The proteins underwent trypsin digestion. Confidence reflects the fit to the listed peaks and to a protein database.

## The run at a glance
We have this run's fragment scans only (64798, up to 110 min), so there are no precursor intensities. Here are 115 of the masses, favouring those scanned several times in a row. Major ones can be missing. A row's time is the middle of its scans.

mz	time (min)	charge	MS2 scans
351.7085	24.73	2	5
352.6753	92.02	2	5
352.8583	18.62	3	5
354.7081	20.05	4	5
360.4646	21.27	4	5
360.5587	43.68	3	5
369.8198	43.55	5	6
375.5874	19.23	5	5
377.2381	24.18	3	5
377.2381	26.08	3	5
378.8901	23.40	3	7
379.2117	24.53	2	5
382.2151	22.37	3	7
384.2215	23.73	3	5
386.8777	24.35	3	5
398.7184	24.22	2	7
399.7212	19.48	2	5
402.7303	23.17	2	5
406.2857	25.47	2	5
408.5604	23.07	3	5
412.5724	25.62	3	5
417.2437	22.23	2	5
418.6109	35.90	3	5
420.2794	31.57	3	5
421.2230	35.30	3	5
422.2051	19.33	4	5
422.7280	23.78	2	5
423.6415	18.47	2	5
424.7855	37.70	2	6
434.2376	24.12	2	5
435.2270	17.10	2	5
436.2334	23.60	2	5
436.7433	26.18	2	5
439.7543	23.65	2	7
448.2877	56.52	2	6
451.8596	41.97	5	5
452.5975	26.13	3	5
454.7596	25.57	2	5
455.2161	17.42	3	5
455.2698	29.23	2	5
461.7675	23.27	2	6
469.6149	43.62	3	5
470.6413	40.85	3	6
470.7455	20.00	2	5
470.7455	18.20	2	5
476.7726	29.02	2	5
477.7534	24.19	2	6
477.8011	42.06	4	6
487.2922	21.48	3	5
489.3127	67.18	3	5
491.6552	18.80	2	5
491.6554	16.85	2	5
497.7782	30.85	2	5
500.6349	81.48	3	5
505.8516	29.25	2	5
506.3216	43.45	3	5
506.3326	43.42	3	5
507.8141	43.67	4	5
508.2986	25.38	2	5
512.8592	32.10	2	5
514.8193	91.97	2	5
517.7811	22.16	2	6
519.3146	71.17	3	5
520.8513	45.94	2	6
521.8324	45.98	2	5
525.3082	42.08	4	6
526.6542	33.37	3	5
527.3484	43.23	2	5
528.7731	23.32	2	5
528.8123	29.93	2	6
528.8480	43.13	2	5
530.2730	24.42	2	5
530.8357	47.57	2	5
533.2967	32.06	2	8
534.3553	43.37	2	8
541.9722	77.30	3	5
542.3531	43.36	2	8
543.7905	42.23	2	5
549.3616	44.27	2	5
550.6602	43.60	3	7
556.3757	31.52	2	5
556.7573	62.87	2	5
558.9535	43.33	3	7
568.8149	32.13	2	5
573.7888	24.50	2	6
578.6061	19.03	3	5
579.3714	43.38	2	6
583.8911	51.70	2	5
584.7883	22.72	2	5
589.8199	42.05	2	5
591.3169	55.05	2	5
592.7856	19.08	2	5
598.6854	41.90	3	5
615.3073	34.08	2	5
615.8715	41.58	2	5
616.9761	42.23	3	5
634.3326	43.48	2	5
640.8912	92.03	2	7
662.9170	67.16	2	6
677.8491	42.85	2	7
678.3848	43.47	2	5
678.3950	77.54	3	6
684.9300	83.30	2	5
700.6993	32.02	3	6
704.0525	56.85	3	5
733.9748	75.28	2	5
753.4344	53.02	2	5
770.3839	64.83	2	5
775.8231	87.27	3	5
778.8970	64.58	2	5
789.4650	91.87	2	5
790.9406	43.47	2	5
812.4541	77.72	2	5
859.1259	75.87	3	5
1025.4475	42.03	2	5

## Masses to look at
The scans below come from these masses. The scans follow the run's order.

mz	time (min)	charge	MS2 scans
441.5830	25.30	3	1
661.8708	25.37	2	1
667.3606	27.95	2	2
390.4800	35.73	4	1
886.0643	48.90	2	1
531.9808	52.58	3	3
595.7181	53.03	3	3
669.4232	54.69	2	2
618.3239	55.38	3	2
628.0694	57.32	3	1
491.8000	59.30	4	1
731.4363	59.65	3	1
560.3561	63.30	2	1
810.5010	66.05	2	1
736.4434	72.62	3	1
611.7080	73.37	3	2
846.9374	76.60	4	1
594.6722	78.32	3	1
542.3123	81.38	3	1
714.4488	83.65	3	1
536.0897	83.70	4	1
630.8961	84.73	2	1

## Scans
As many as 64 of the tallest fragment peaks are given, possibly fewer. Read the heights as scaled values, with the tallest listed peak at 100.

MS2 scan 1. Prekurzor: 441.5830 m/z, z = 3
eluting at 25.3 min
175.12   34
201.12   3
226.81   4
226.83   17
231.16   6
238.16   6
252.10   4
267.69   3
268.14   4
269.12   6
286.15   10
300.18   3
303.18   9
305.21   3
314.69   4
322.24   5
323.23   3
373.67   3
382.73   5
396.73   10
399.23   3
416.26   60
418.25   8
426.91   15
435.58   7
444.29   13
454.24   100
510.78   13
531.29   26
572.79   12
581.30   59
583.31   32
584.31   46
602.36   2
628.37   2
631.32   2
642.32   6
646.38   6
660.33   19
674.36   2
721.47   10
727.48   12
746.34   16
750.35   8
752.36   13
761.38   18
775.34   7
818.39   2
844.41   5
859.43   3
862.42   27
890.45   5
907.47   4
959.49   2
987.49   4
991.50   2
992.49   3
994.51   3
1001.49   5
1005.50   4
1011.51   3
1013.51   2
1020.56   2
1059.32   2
Assignments: 175.12 is y1+ +R | 303.18 is y2+ +Q | 416.26 is y3+ +I | 531.29 is y4+ +D | 660.33 is y5+ +E | 761.38 is y6+ +T | 862.42 is y7+ +T | 231.16 is b1++ +[TMTpro]-R | 396.73 is b4++ +TTE | 907.47 is b5+ +D | 454.24 is b5++ | 1020.56 is b6+ +I | 510.78 is b6++ | 286.15 is y2-NH3+ | 399.23 is y3-NH3+ | 642.32 is y5-H2O+ | 844.41 is y7-H2O+ | 646.38 is b3-NH3+ | 890.45 is b5-NH3+ | 435.58 is precursor-H2O+++ | 305.21 is intact tag
Interpretation: [TMTpro]-RTTEDIQR
Probability correct: 0.99

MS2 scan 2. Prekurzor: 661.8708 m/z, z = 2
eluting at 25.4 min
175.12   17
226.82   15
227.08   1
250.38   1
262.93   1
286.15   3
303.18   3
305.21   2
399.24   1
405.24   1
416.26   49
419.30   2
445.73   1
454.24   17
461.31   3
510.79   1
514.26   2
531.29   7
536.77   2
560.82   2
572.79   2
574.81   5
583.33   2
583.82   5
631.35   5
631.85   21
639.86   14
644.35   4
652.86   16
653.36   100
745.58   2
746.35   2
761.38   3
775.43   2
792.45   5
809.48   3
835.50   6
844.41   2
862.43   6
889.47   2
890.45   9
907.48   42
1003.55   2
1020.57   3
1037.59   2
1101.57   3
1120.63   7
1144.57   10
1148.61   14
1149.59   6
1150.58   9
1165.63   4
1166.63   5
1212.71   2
The same neutral mass as scan 1, at another charge and at about the same time. The peaks in common include that scan's b6+, b6++, y1+, y2+, y3+, y4+, y6+ and y7+.
Assignments: 175.12 is y1+ +R | 303.18 is y2+ +Q | 416.26 is y3+ +I | 531.29 is y4+ +D | 761.38 is y6+ +TE | 862.43 is y7+ +T | 461.31 is b1+ +[TMTpro]-R | 792.45 is b4+ +TTE | 907.48 is b5+ +D | 454.24 is b5++ | 1020.57 is b6+ +I | 510.79 is b6++ | 574.81 is b7++ +Q | 286.15 is y2-NH3+ | 399.24 is y3-NH3+ | 514.26 is y4-NH3+ | 844.41 is y7-H2O+ | 775.43 is b4-NH3+ | 889.47 is b5-H2O+ | 890.45 is b5-NH3+ | 445.73 is b5-NH3++ | 652.86 is precursor-H2O++ | 653.36 is precursor-NH3++ | 305.21 is intact tag
Interpretation: [TMTpro]-RTTEDIQR
Probability correct: 0.99

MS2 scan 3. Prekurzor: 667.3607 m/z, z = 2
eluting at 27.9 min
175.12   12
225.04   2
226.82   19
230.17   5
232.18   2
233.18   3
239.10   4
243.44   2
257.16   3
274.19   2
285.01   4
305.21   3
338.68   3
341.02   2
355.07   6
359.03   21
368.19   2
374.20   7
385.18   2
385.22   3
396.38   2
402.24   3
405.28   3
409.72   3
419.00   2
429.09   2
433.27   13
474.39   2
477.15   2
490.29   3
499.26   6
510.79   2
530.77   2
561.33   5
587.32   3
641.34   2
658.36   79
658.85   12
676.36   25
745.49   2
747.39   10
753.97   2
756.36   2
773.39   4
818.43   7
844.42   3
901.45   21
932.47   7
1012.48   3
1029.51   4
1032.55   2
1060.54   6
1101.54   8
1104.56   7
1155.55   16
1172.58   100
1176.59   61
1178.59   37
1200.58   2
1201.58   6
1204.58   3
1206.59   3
Assignments: 175.12 is y1+ +R | 274.19 is y2+ +V | 402.24 is y3+ +Q | 587.32 is y5+ +AN | 658.36 is y6+ +A | 773.39 is y7+ +D | 844.42 is y8+ +A | 901.45 is y9+ +G | 433.27 is b1+ +[TMTpro]-Q | 490.29 is b2+ +G | 561.33 is b3+ +A | 676.36 is b4+ +D | 747.39 is b5+ +A | 818.43 is b6+ +A | 932.47 is b7+ +N | 1060.54 is b8+ +Q | 257.16 is y2-NH3+ | 385.22 is y3-NH3+ | 499.26 is y4-NH3+ | 641.34 is y6-NH3+ | 756.36 is y7-NH3+ | 405.28 is a1+ | 658.85 is precursor-NH3++ | 385.18 is int. AANQ | 305.21 is intact tag
Interpretation: [TMTpro]-QGADAANQVR
Probability correct: 0.99

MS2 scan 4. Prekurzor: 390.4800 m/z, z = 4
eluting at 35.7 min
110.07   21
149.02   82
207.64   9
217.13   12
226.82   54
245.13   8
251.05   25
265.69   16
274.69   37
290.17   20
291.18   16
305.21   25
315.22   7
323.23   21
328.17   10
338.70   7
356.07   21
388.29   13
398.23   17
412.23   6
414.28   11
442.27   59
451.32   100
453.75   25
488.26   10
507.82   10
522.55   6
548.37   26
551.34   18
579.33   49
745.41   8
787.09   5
Assignments: 451.32 is y1+ +K[TMTpro] | 548.37 is y2+ +P | 274.69 is y2++ | 442.27 is b1+ +[TMTpro]-H | 579.33 is b2+ +H | 290.17 is b2++ | 338.70 is b3++ +P | 412.23 is b4++ +F | 453.75 is b5-H2O++ | 414.28 is a1+ | 551.34 is a2+ | 217.13 is int. PF-CO | 245.13 is int. PF | 110.07 is Imm-H | 305.21 is intact tag
Interpretation: [TMTpro]-HHPFTSPK[TMTpro]
Probability correct: 0.99

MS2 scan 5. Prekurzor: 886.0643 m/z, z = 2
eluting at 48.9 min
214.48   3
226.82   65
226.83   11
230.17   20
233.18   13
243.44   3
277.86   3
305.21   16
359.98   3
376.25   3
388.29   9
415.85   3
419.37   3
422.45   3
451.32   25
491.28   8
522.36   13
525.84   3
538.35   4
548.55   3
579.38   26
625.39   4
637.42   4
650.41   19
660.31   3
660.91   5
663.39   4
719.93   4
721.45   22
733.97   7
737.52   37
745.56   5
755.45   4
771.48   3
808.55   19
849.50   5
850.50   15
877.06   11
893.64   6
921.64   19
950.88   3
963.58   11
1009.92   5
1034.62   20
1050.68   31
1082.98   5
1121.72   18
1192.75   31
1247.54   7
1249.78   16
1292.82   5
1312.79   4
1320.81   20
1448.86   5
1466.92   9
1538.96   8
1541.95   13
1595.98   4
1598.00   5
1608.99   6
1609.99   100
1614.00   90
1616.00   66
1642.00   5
Assignments: 451.32 is y1+ +K[TMTpro] | 522.36 is y2+ +A | 579.38 is y3+ +G | 650.41 is y4+ +A | 721.45 is y5+ +A | 850.50 is y6+ +E | 963.58 is y7+ +L | 1034.62 is y8+ +A | 737.52 is b1+ +[TMTpro]-K[TMTpro] | 808.55 is b2+ +A | 921.64 is b3+ +L | 1050.68 is b4+ +E | 525.84 is b4++ | 1121.72 is b5+ +A | 1192.75 is b6+ +A | 1249.78 is b7+ +G | 625.39 is b7++ | 1320.81 is b8+ +A | 660.91 is b8++ | 893.64 is a3+ | 1292.82 is a8+ | 877.06 is precursor-H2O++ | 305.21 is intact tag
Interpretation: [TMTpro]-K[TMTpro]ALEAAGAK[TMTpro]
Probability correct: 0.99

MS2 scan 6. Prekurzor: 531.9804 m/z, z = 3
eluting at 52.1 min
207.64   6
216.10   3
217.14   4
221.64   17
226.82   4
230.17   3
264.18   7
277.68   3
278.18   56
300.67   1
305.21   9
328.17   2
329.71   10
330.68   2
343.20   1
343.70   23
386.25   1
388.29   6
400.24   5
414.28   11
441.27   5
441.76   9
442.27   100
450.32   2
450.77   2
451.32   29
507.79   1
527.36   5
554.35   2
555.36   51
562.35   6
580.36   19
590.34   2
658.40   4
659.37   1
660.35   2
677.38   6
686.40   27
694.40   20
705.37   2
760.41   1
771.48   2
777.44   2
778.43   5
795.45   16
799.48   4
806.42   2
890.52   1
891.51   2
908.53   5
Assignments: 451.32 is y1+ +K[TMTpro] | 580.36 is y2+ +E | 694.40 is y3+ +N | 795.45 is y4+ +T | 908.53 is y5+ +L | 442.27 is b1+ +[TMTpro]-H | 221.64 is b1++ | 555.36 is b2+ +L | 278.18 is b2++ | 686.40 is b3+ +M | 343.70 is b3++ | 799.48 is b4+ +L | 400.24 is b4++ | 450.77 is b5++ +T | 507.79 is b6++ +N | 562.35 is y2-H2O+ | 677.38 is y3-NH3+ | 777.44 is y4-H2O+ | 778.43 is y4-NH3+ | 890.52 is y5-H2O+ | 891.51 is y5-NH3+ | 441.76 is b5-H2O++ | 414.28 is a1+ | 527.36 is a2+ | 658.40 is a3+ | 771.48 is a4+ | 216.10 is int. TN | 305.21 is intact tag
Interpretation: [TMTpro]-HLMLTNEK[TMTpro]
Probability correct: 0.99

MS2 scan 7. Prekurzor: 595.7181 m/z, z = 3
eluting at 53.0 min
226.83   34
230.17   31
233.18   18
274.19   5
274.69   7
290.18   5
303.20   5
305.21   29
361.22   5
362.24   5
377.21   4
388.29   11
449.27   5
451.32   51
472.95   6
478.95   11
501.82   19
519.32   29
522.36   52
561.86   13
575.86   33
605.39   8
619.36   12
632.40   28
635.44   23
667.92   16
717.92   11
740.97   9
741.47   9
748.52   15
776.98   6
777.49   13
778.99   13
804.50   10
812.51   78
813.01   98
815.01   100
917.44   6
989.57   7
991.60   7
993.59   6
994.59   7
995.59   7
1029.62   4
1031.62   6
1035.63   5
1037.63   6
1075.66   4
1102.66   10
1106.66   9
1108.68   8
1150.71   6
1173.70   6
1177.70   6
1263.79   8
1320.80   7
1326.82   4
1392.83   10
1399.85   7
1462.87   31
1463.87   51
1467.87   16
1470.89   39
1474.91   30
Assignments: 451.32 is y1+ +K[TMTpro] | 522.36 is y2+ +A | 635.44 is y3+ +I | 748.52 is y4+ +L | 362.24 is b1+ +[TMTpro]-G | 1037.63 is b4+ +K[TMTpro]NE | 519.32 is b4++ | 1150.71 is b5+ +L | 575.86 is b5++ | 1263.79 is b6+ +I | 632.40 is b6++ | 667.92 is b7++ +A | 305.21 is intact tag
Interpretation: [TMTpro]-GK[TMTpro]NELIAK[TMTpro]
Probability correct: 0.99

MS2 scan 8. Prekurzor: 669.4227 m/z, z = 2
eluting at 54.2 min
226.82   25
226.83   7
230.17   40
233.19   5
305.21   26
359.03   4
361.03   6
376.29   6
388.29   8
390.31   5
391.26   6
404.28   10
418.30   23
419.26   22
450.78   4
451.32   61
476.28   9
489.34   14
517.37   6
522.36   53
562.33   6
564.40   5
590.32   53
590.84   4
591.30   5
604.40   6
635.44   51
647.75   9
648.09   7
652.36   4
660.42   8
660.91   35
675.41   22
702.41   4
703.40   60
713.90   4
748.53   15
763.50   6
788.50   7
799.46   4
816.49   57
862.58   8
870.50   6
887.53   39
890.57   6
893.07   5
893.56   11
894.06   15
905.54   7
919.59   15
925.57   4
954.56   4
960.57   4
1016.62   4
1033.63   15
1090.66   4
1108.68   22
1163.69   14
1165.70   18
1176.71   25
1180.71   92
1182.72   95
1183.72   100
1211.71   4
Assignments: 451.32 is y1+ +K[TMTpro] | 522.36 is y2+ +A | 635.44 is y3+ +L | 748.53 is y4+ +I | 919.59 is y6+ +GN | 419.26 is b1+ +[TMTpro]-N | 476.28 is b2+ +G | 590.32 is b3+ +N | 703.40 is b4+ +I | 816.49 is b5+ +L | 887.53 is b6+ +A | 799.46 is b5-NH3+ | 870.50 is b6-NH3+ | 391.26 is a1+ | 562.33 is a3+ | 675.41 is a4+ | 788.50 is a5+ | 660.42 is precursor-H2O++ | 660.91 is precursor-NH3++ | 305.21 is intact tag
Interpretation: [TMTpro]-NGNILAK[TMTpro]
Probability correct: 0.99

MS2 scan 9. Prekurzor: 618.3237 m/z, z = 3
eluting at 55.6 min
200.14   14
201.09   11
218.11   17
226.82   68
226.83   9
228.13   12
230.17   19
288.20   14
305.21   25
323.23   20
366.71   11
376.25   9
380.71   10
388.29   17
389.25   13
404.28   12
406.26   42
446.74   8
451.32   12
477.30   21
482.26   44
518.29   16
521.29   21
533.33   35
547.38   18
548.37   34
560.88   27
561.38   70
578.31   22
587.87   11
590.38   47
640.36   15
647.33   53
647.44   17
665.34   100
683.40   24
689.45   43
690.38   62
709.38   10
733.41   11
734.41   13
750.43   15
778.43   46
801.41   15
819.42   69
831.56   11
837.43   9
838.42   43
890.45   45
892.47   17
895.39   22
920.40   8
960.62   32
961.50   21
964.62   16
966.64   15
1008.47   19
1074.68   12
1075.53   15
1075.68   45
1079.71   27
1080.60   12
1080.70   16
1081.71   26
Assignments: 288.20 is y2+ +LR | 389.25 is y3+ +T | 518.29 is y4+ +E | 690.38 is y6+ +AT | 819.42 is y7+ +E | 890.45 is y8+ +A | 961.50 is y9+ +A | 1075.53 is y10+ +N | 406.26 is b1+ +[TMTpro]-T | 521.29 is b2+ +N[Deamidated] | 578.31 is b3+ +G | 665.34 is b4+ +S | 778.43 is b5+ +L | 892.47 is b6+ +N | 801.41 is y7-H2O+ | 647.33 is b4-H2O+ | 750.43 is a5+ | 305.21 is intact tag
Interpretation: [TMTpro]-TN[Deamidated]GSLNAAEATETLR
Probability correct: 0.99

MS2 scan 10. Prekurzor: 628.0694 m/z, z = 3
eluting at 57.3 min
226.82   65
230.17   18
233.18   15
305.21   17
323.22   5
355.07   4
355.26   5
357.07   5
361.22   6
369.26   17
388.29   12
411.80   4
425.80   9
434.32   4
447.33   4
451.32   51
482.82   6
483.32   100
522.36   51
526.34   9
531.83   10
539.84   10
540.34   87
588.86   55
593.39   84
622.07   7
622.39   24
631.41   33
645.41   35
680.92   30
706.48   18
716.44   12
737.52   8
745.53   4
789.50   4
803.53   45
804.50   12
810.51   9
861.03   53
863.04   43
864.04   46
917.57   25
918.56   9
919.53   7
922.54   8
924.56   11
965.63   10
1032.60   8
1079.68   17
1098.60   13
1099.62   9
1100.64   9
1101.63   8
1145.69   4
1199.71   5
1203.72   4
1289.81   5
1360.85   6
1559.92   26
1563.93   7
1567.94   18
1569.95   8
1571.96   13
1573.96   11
Assignments: 451.32 is y1+ +K[TMTpro] | 522.36 is y2+ +A | 593.39 is y3+ +A | 706.48 is y4+ +I | 803.53 is y5+ +P | 917.57 is y6+ +N | 1032.60 is y7+ +D | 1145.69 is y8+ +I | 737.52 is b1+ +[TMTpro]-K[TMTpro] | 369.26 is b1++ | 425.80 is b2++ +I | 965.63 is b3+ +D | 483.32 is b3++ | 1079.68 is b4+ +N | 540.34 is b4++ | 588.86 is b5++ +P | 1289.81 is b6+ +I | 645.41 is b6++ | 1360.85 is b7+ +A | 680.92 is b7++ | 716.44 is b8++ +A | 531.83 is b4-NH3++ | 622.07 is precursor-H2O+++ | 622.39 is precursor-NH3+++ | 305.21 is intact tag
Interpretation: [TMTpro]-K[TMTpro]IDNPIAAK[TMTpro]
Probability correct: 0.99

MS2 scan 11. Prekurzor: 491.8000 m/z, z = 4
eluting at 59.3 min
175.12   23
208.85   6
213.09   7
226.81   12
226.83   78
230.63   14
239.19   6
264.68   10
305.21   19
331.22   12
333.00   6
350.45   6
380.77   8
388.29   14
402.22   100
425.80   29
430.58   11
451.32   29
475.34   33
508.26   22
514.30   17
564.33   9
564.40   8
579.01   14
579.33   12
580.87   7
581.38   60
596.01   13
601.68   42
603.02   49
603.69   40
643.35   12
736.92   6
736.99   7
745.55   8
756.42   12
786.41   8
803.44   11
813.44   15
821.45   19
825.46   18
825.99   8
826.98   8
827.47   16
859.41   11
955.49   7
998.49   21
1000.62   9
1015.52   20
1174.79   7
Assignments: 175.12 is y1+ +R | 331.22 is y2+ +R | 230.63 is y3++ +E | 803.44 is y6+ +LTE | 402.22 is y6++ | 1015.52 is y8+ +PD | 508.26 is y8++ | 425.80 is b2++ +[TMTpro]-LK[TMTpro] | 475.34 is b3++ +V | 581.38 is b5++ +PD | 786.41 is y6-NH3+ | 998.49 is y8-NH3+ | 305.21 is intact tag
Interpretation: [TMTpro]-LK[TMTpro]VPDLTEERR
Probability correct: 0.99

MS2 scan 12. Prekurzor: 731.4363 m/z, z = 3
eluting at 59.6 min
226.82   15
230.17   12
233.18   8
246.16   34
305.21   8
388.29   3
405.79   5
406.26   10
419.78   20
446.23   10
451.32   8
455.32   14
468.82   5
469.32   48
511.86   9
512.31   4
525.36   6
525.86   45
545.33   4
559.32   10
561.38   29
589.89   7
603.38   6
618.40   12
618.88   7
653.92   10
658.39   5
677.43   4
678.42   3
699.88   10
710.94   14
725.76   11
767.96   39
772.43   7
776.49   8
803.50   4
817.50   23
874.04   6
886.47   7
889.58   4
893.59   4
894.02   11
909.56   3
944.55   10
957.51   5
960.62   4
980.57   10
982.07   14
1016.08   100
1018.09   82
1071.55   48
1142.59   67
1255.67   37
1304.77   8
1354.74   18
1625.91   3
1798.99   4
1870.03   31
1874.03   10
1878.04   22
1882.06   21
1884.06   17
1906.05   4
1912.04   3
Assignments: 246.16 is y2+ +AR | 446.23 is y4+ +AE | 559.32 is y5+ +L | 658.39 is y6+ +V | 772.43 is y7+ +N | 886.47 is y8+ +N | 957.51 is y9+ +A | 1071.55 is y11+ +GG | 1142.59 is y12+ +A | 1255.67 is y13+ +I | 1354.74 is y14+ +V | 894.02 is y15++ +K[TMTpro] | 406.26 is b1+ +[TMTpro]-T | 419.78 is b2++ +K[TMTpro] | 469.32 is b3++ +V | 525.86 is b4++ +I | 561.38 is b5++ +A | 589.89 is b6++ +G | 618.40 is b7++ +G | 653.92 is b8++ +A | 710.94 is b9++ +N | 767.96 is b10++ +N | 817.50 is b11++ +V | 874.04 is b12++ +L | 909.56 is b13++ +A | 725.76 is precursor-NH3+++ | 305.21 is intact tag
Interpretation: [TMTpro]-TK[TMTpro]VIAGGANNVLAEAR
Probability correct: 0.99

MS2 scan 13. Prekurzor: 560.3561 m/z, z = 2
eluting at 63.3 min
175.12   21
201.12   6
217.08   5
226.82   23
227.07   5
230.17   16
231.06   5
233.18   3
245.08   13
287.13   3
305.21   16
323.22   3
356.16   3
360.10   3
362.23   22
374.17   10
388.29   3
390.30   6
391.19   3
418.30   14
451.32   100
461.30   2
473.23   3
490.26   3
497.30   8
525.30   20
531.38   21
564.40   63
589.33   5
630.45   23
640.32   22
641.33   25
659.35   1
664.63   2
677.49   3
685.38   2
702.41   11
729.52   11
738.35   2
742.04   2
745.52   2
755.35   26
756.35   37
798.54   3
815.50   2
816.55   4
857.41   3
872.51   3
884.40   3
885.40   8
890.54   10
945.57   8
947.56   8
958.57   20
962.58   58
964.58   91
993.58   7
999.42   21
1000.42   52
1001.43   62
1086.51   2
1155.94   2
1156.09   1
Assignments: 175.12 is y1+ +R | 391.19 is y3+ +SE | 490.26 is y4+ +V | 589.33 is y5+ +V | 702.41 is y6+ +L | 418.30 is b1+ +[TMTpro]-L | 531.38 is b2+ +L | 630.45 is b3+ +V | 729.52 is b4+ +V | 816.55 is b5+ +S | 287.13 is y2-NH3+ | 374.17 is y3-NH3+ | 473.23 is y4-NH3+ | 798.54 is b5-H2O+ | 390.30 is a1+ | 305.21 is intact tag
Interpretation: [TMTpro]-LLVVSER
Probability correct: 0.90
Likely also present: [TMTpro]-GYDDEDILK[TMTpro]/3 at m/z 559.31, with 451.32 is y1+ | 525.30 is b2+ | 564.40 is y2+ | 640.32 is b3+ | 677.49 is y3+ | 755.35 is b4+ | 884.40 is b5+ | 999.42 is b6+

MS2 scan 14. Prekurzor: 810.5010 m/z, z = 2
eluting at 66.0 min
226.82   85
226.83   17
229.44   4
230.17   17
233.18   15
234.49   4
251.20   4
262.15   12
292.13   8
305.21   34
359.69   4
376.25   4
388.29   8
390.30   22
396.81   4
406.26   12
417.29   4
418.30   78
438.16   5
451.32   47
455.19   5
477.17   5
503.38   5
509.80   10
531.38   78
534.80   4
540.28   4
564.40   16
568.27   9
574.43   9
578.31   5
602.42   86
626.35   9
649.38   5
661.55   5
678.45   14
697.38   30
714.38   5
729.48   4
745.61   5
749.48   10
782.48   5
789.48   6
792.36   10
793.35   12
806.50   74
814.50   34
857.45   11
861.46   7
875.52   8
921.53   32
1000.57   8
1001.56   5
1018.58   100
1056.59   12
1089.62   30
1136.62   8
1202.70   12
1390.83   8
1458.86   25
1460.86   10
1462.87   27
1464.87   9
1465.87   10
Assignments: 451.32 is y1+ +K[TMTpro] | 564.40 is y2+ +I | 678.45 is y3+ +N | 749.48 is y4+ +A | 806.50 is y5+ +G | 921.53 is y6+ +N[Deamidated] | 1018.58 is y7+ +P | 509.80 is y7++ | 1089.62 is y8+ +A | 1202.70 is y9+ +I | 418.30 is b1+ +[TMTpro]-L | 531.38 is b2+ +I | 602.42 is b3+ +A | 814.50 is b5+ +PN[Deamidated] | 1056.59 is b8+ +GAN | 789.48 is y5-NH3+ | 1001.56 is y7-NH3+ | 390.30 is a1+ | 503.38 is a2+ | 574.43 is a3+ | 455.19 is int. PN[Deamidated]GAN | 568.27 is int. PN[Deamidated]GANI | 305.21 is intact tag
Interpretation: [TMTpro]-LIAPN[Deamidated]GANIK[TMTpro]
Probability correct: 0.99

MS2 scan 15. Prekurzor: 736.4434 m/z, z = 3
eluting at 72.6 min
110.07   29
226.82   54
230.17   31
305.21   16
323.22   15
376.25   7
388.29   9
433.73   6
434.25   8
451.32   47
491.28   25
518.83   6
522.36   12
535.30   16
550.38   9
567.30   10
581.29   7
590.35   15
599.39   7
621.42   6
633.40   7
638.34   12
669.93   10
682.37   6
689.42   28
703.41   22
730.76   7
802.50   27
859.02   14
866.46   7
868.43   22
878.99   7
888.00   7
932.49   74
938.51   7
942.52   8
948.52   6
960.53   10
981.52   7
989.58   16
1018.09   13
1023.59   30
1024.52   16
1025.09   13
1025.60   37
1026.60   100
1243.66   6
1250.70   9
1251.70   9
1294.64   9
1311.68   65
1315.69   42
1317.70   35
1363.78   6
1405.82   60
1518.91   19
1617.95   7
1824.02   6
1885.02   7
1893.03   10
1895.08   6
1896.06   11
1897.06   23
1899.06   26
Assignments: 451.32 is y1+ +K[TMTpro] | 1405.82 is y9+ | 703.41 is y9++ | 1518.91 is y10+ +L | 859.02 is y12++ +VV | 376.25 is b1+ +[TMTpro]-A | 491.28 is b2+ +D | 590.35 is b3+ +V | 689.42 is b4+ +V | 802.50 is b5+ +L | 878.99 is b13++ | 730.76 is precursor-NH3+++ | 305.21 is intact tag
Interpretation: [TMTpro]-ADVVLPNQFQALRK[TMTpro]
Probability correct: 0.90

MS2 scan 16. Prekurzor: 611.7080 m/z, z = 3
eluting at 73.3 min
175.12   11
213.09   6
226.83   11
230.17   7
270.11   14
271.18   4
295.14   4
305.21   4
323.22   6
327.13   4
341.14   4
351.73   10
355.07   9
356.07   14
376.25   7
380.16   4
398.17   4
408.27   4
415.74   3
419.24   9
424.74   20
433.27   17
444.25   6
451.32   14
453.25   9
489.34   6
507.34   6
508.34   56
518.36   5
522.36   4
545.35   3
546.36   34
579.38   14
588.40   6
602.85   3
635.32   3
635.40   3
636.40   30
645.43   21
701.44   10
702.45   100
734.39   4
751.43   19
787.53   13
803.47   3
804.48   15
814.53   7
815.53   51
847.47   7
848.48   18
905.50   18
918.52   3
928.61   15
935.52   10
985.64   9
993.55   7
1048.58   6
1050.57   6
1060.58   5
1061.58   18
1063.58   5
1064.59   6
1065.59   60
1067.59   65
Assignments: 451.32 is y1+ +K[TMTpro] | 508.34 is y2+ +G | 579.38 is y3+ +A | 636.40 is y4+ +G | 433.27 is b2+ +[TMTpro]-GA | 546.36 is b3+ +I | 645.43 is b4+ +V | 702.45 is b5+ +G | 815.53 is b6+ +I | 928.61 is b7+ +I | 985.64 is b8+ +G | 415.74 is y6-NH3++ | 444.25 is y7-NH3++ | 518.36 is a3+ | 787.53 is a6+ | 305.21 is intact tag
Interpretation: [TMTpro]-GAIVGIIGPNGAGK[TMTpro] isolated at M+1
Probability correct: 0.90
Likely also present: [TMTpro]-ALVSEMLR/2 at m/z 611.86, with 175.12 is y1+ | 419.24 is y3+ | 489.34 is b2+ | 588.40 is b3+ | 635.32 is y5+ | 734.39 is y6+ | 804.48 is b5+ | 847.47 is y7+ | 935.52 is b6+

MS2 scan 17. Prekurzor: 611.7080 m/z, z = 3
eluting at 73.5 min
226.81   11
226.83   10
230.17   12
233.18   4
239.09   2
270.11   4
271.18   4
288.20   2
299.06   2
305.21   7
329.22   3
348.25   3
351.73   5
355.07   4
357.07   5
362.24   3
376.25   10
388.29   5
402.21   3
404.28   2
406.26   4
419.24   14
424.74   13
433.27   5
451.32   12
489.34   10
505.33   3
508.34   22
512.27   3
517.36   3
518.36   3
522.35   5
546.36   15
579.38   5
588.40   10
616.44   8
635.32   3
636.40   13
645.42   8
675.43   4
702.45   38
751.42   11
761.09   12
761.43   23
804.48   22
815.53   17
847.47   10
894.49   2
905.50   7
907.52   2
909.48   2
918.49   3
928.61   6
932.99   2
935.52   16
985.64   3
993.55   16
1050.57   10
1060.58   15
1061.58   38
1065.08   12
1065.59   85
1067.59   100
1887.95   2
Assignments: 451.32 is y1+ +K[TMTpro] | 508.34 is y2+ +G | 579.38 is y3+ +A | 636.40 is y4+ +G | 362.24 is b1+ +[TMTpro]-G | 433.27 is b2+ +A | 546.36 is b3+ +I | 645.42 is b4+ +V | 702.45 is b5+ +G | 815.53 is b6+ +I | 928.61 is b7+ +I | 985.64 is b8+ +G | 518.36 is a3+ | 305.21 is intact tag
Interpretation: [TMTpro]-GAIVGIIGPNGAGK[TMTpro] isolated at M+1
Probability correct: 0.90
Likely also present: [TMTpro]-ALVSEMLR/2 at m/z 611.86, with 288.20 is y2+ | 419.24 is y3+ | 489.34 is b2+ | 588.40 is b3+ | 635.32 is y5+ | 675.43 is b4+ | 804.48 is b5+ | 847.47 is y7+ | 935.52 is b6+

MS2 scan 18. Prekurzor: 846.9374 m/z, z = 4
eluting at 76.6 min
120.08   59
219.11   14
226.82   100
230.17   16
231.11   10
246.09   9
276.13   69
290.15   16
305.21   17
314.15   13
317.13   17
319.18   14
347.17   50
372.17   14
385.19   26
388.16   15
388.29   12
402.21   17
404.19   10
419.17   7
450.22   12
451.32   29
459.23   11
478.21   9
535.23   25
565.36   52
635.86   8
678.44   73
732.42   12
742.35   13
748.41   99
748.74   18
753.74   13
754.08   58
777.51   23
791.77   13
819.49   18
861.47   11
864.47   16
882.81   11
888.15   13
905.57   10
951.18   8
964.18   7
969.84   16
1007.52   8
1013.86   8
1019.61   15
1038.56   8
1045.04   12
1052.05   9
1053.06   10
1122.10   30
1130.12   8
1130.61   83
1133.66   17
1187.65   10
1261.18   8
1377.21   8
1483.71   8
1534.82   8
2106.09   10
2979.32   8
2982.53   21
Assignments: 451.32 is y1+ +K[TMTpro] | 565.36 is y2+ +N | 678.44 is y3+ +L | 777.51 is y4+ +V | 905.57 is y5+ +Q | 1019.61 is y6+ +N | 1133.66 is y7+ +N | 635.86 is y8++ +H | 1038.56 is y12++ | 1130.61 is y14++ +PS | 754.08 is y14+++ | 791.77 is y15+++ +I | 864.47 is y17+++ +AF | 888.15 is y18+++ +A | 969.84 is y21+++ +GGM | 276.13 is b3+ +GAF | 347.17 is b4+ +A | 478.21 is b5+ +M | 535.23 is b6+ +G | 1122.10 is y14-NH3++ | 319.18 is a4+ | 450.22 is a5+ | 219.11 is int. AF | 246.09 is int. MGG | 290.15 is int. AFA | 317.13 is int. AMGG | 732.42 is int. PSK[TMTpro]D | 861.47 is int. PSK[TMTpro]DE | 120.08 is Imm-F | 305.21 is intact tag
Interpretation: GAFAMGGMAAFIPSK[TMTpro]DEEHNNQVLNK[TMTpro]
Probability correct: 0.99

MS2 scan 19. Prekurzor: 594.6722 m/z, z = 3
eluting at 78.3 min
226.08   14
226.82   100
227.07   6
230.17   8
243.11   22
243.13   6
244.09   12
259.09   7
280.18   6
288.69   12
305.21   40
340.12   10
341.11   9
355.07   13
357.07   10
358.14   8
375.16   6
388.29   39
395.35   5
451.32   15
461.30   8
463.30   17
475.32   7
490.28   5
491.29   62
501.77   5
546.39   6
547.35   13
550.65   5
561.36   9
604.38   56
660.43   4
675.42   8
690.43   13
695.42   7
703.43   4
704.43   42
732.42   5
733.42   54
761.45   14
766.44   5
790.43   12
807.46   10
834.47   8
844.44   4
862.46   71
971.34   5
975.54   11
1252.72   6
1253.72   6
Assignments: 375.16 is y3+ +NQN | 807.46 is y4+ +K[TMTpro] | 491.29 is b1+ +[TMTpro]-W | 604.38 is b2+ +L | 733.42 is b3+ +E | 862.46 is b4+ +E | 975.54 is b5+ +L | 704.43 is b6++ +K[TMTpro] | 761.45 is b7++ +N | 243.11 is y2-H2O+ | 244.09 is y2-NH3+ | 358.14 is y3-NH3+ | 790.43 is y4-NH3+ | 695.42 is b6-H2O++ | 463.30 is a1+ | 834.47 is a4+ | 243.13 is int. LE | 259.09 is int. EE | 546.39 is int. LK[TMTpro] | 547.35 is int. K[TMTpro]N | 660.43 is int. LK[TMTpro]N | 305.21 is intact tag
Interpretation: [TMTpro]-WLEELK[TMTpro]NQN
Probability correct: 0.99

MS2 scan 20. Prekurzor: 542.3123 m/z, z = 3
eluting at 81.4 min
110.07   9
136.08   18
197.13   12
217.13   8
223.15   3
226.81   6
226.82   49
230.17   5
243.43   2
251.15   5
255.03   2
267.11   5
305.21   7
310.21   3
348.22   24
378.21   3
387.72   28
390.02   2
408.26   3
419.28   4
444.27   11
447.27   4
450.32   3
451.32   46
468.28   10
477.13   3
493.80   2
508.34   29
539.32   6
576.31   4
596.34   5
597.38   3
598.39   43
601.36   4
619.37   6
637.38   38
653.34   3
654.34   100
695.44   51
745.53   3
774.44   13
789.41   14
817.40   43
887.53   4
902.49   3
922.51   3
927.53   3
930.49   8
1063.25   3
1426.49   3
Assignments: 451.32 is y1+ +K[TMTpro] | 598.39 is y2+ +F | 695.44 is y3+ +P | 348.22 is y3++ | 468.28 is b1+ +[TMTpro]-Y | 539.32 is b2+ +A | 654.34 is b3+ +D | 817.40 is b4+ +Y | 930.49 is b5+ +L | 789.41 is a4+ | 902.49 is a5+ | 136.08 is Imm-Y | 305.21 is intact tag
Interpretation: [TMTpro]-YADYLPFK[TMTpro]
Probability correct: 0.99

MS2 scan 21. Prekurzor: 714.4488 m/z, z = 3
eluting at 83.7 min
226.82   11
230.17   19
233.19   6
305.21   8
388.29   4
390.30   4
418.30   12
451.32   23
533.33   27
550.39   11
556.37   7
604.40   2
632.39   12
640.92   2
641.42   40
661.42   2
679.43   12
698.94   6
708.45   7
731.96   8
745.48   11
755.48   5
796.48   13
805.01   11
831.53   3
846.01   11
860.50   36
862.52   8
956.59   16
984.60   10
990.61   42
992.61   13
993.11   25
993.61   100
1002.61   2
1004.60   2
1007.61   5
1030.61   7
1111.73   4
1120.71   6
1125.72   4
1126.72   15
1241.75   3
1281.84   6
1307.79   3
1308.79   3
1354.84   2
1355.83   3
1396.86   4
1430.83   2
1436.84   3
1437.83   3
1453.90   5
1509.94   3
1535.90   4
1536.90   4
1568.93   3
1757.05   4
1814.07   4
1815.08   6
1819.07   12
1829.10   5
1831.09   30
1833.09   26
Assignments: 451.32 is y1+ +K[TMTpro] | 550.39 is y2+ +V | 679.43 is y3+ +E | 1111.73 is y4+ +K[TMTpro] | 556.37 is y4++ | 1281.84 is y6+ +GL | 641.42 is y6++ | 1396.86 is y7+ +D | 698.94 is y7++ | 1509.94 is y8+ +L | 755.48 is y8++ | 805.01 is y9++ +V | 862.52 is y10++ +D | 418.30 is b1+ +[TMTpro]-L | 533.33 is b2+ +D | 632.39 is b3+ +V | 745.48 is b4+ +L | 860.50 is b5+ +D | 1030.61 is b7+ +GL | 731.96 is b8++ +K[TMTpro] | 796.48 is b9++ +E | 846.01 is b10++ +V | 661.42 is y3-H2O+ | 390.30 is a1+ | 604.40 is a3+ | 1002.61 is a7+ | 708.45 is precursor-H2O+++ | 305.21 is intact tag
Interpretation: [TMTpro]-LDVLDGLK[TMTpro]EVK[TMTpro]
Probability correct: 0.99

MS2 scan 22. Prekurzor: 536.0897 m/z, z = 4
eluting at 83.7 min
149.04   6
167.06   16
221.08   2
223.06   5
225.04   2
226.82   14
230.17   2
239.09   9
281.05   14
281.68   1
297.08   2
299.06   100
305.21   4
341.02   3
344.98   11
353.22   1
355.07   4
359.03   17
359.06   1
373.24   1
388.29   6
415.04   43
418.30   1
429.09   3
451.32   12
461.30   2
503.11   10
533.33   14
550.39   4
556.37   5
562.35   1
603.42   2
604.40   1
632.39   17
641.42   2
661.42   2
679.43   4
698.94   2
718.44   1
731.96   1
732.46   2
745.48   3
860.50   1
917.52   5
The same neutral mass as scan 21, at another charge and at about the same time. The peaks in common include that scan's b5+, b8++, y1+, y2+, y3+, y4++, y6++ and y7++.
Assignments: 451.32 is y1+ +K[TMTpro] | 550.39 is y2+ +V | 679.43 is y3+ +E | 556.37 is y4++ +K[TMTpro] | 641.42 is y6++ +GL | 698.94 is y7++ +D | 418.30 is b1+ +[TMTpro]-L | 533.33 is b2+ +D | 632.39 is b3+ +V | 745.48 is b4+ +L | 860.50 is b5+ +D | 917.52 is b6+ +G | 731.96 is b8++ +LK[TMTpro] | 661.42 is y3-H2O+ | 604.40 is a3+ | 603.42 is int. GLK[TMTpro] | 718.44 is int. DGLK[TMTpro] | 732.46 is int. GLK[TMTpro]E | 305.21 is intact tag
Interpretation: [TMTpro]-LDVLDGLK[TMTpro]EVK[TMTpro]
Probability correct: 0.99

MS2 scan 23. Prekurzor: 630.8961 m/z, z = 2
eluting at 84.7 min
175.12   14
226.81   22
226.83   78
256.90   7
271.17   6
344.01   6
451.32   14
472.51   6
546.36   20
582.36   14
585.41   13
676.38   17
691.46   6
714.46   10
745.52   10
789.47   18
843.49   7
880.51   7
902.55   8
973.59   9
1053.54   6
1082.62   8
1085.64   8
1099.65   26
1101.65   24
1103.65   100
Assignments: 175.12 is y1+ +R | 585.41 is y5+ | 714.46 is y6+ +E | 843.49 is y7+ +E | 676.38 is b3+ +[TMTpro]-LEE | 789.47 is b4+ +I | 902.55 is b5+ +L | 973.59 is b6+ +A | 271.17 is y2-NH3+
Interpretation: [TMTpro]-LEEILAIR
Probability correct: 0.99

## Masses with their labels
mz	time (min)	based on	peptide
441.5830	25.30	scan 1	[TMTpro]-RTTEDIQR
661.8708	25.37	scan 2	[TMTpro]-RTTEDIQR
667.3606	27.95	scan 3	[TMTpro]-QGADAANQVR
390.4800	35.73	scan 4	[TMTpro]-HHPFTSPK[TMTpro]
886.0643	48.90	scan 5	[TMTpro]-K[TMTpro]ALEAAGAK[TMTpro]
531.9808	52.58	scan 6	[TMTpro]-HLMLTNEK[TMTpro]
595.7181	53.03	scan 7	[TMTpro]-GK[TMTpro]NELIAK[TMTpro]
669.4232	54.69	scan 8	[TMTpro]-NGNILAK[TMTpro]
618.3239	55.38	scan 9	[TMTpro]-TN[Deamidated]GSLNAAEATETLR
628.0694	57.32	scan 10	[TMTpro]-K[TMTpro]IDNPIAAK[TMTpro]
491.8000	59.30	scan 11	[TMTpro]-LK[TMTpro]VPDLTEERR
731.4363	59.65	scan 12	[TMTpro]-TK[TMTpro]VIAGGANNVLAEAR
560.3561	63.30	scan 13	[TMTpro]-LLVVSER
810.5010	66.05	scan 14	[TMTpro]-LIAPN[Deamidated]GANIK[TMTpro]
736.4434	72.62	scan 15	[TMTpro]-ADVVLPNQFQALRK[TMTpro]
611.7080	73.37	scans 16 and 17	[TMTpro]-GAIVGIIGPNGAGK[TMTpro] isolated at M+1
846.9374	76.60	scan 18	GAFAMGGMAAFIPSK[TMTpro]DEEHNNQVLNK[TMTpro]
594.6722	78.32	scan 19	[TMTpro]-WLEELK[TMTpro]NQN
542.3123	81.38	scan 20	[TMTpro]-YADYLPFK[TMTpro]
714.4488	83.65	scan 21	[TMTpro]-LDVLDGLK[TMTpro]EVK[TMTpro]
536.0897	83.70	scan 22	[TMTpro]-LDVLDGLK[TMTpro]EVK[TMTpro]
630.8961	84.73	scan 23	[TMTpro]-LEEILAIR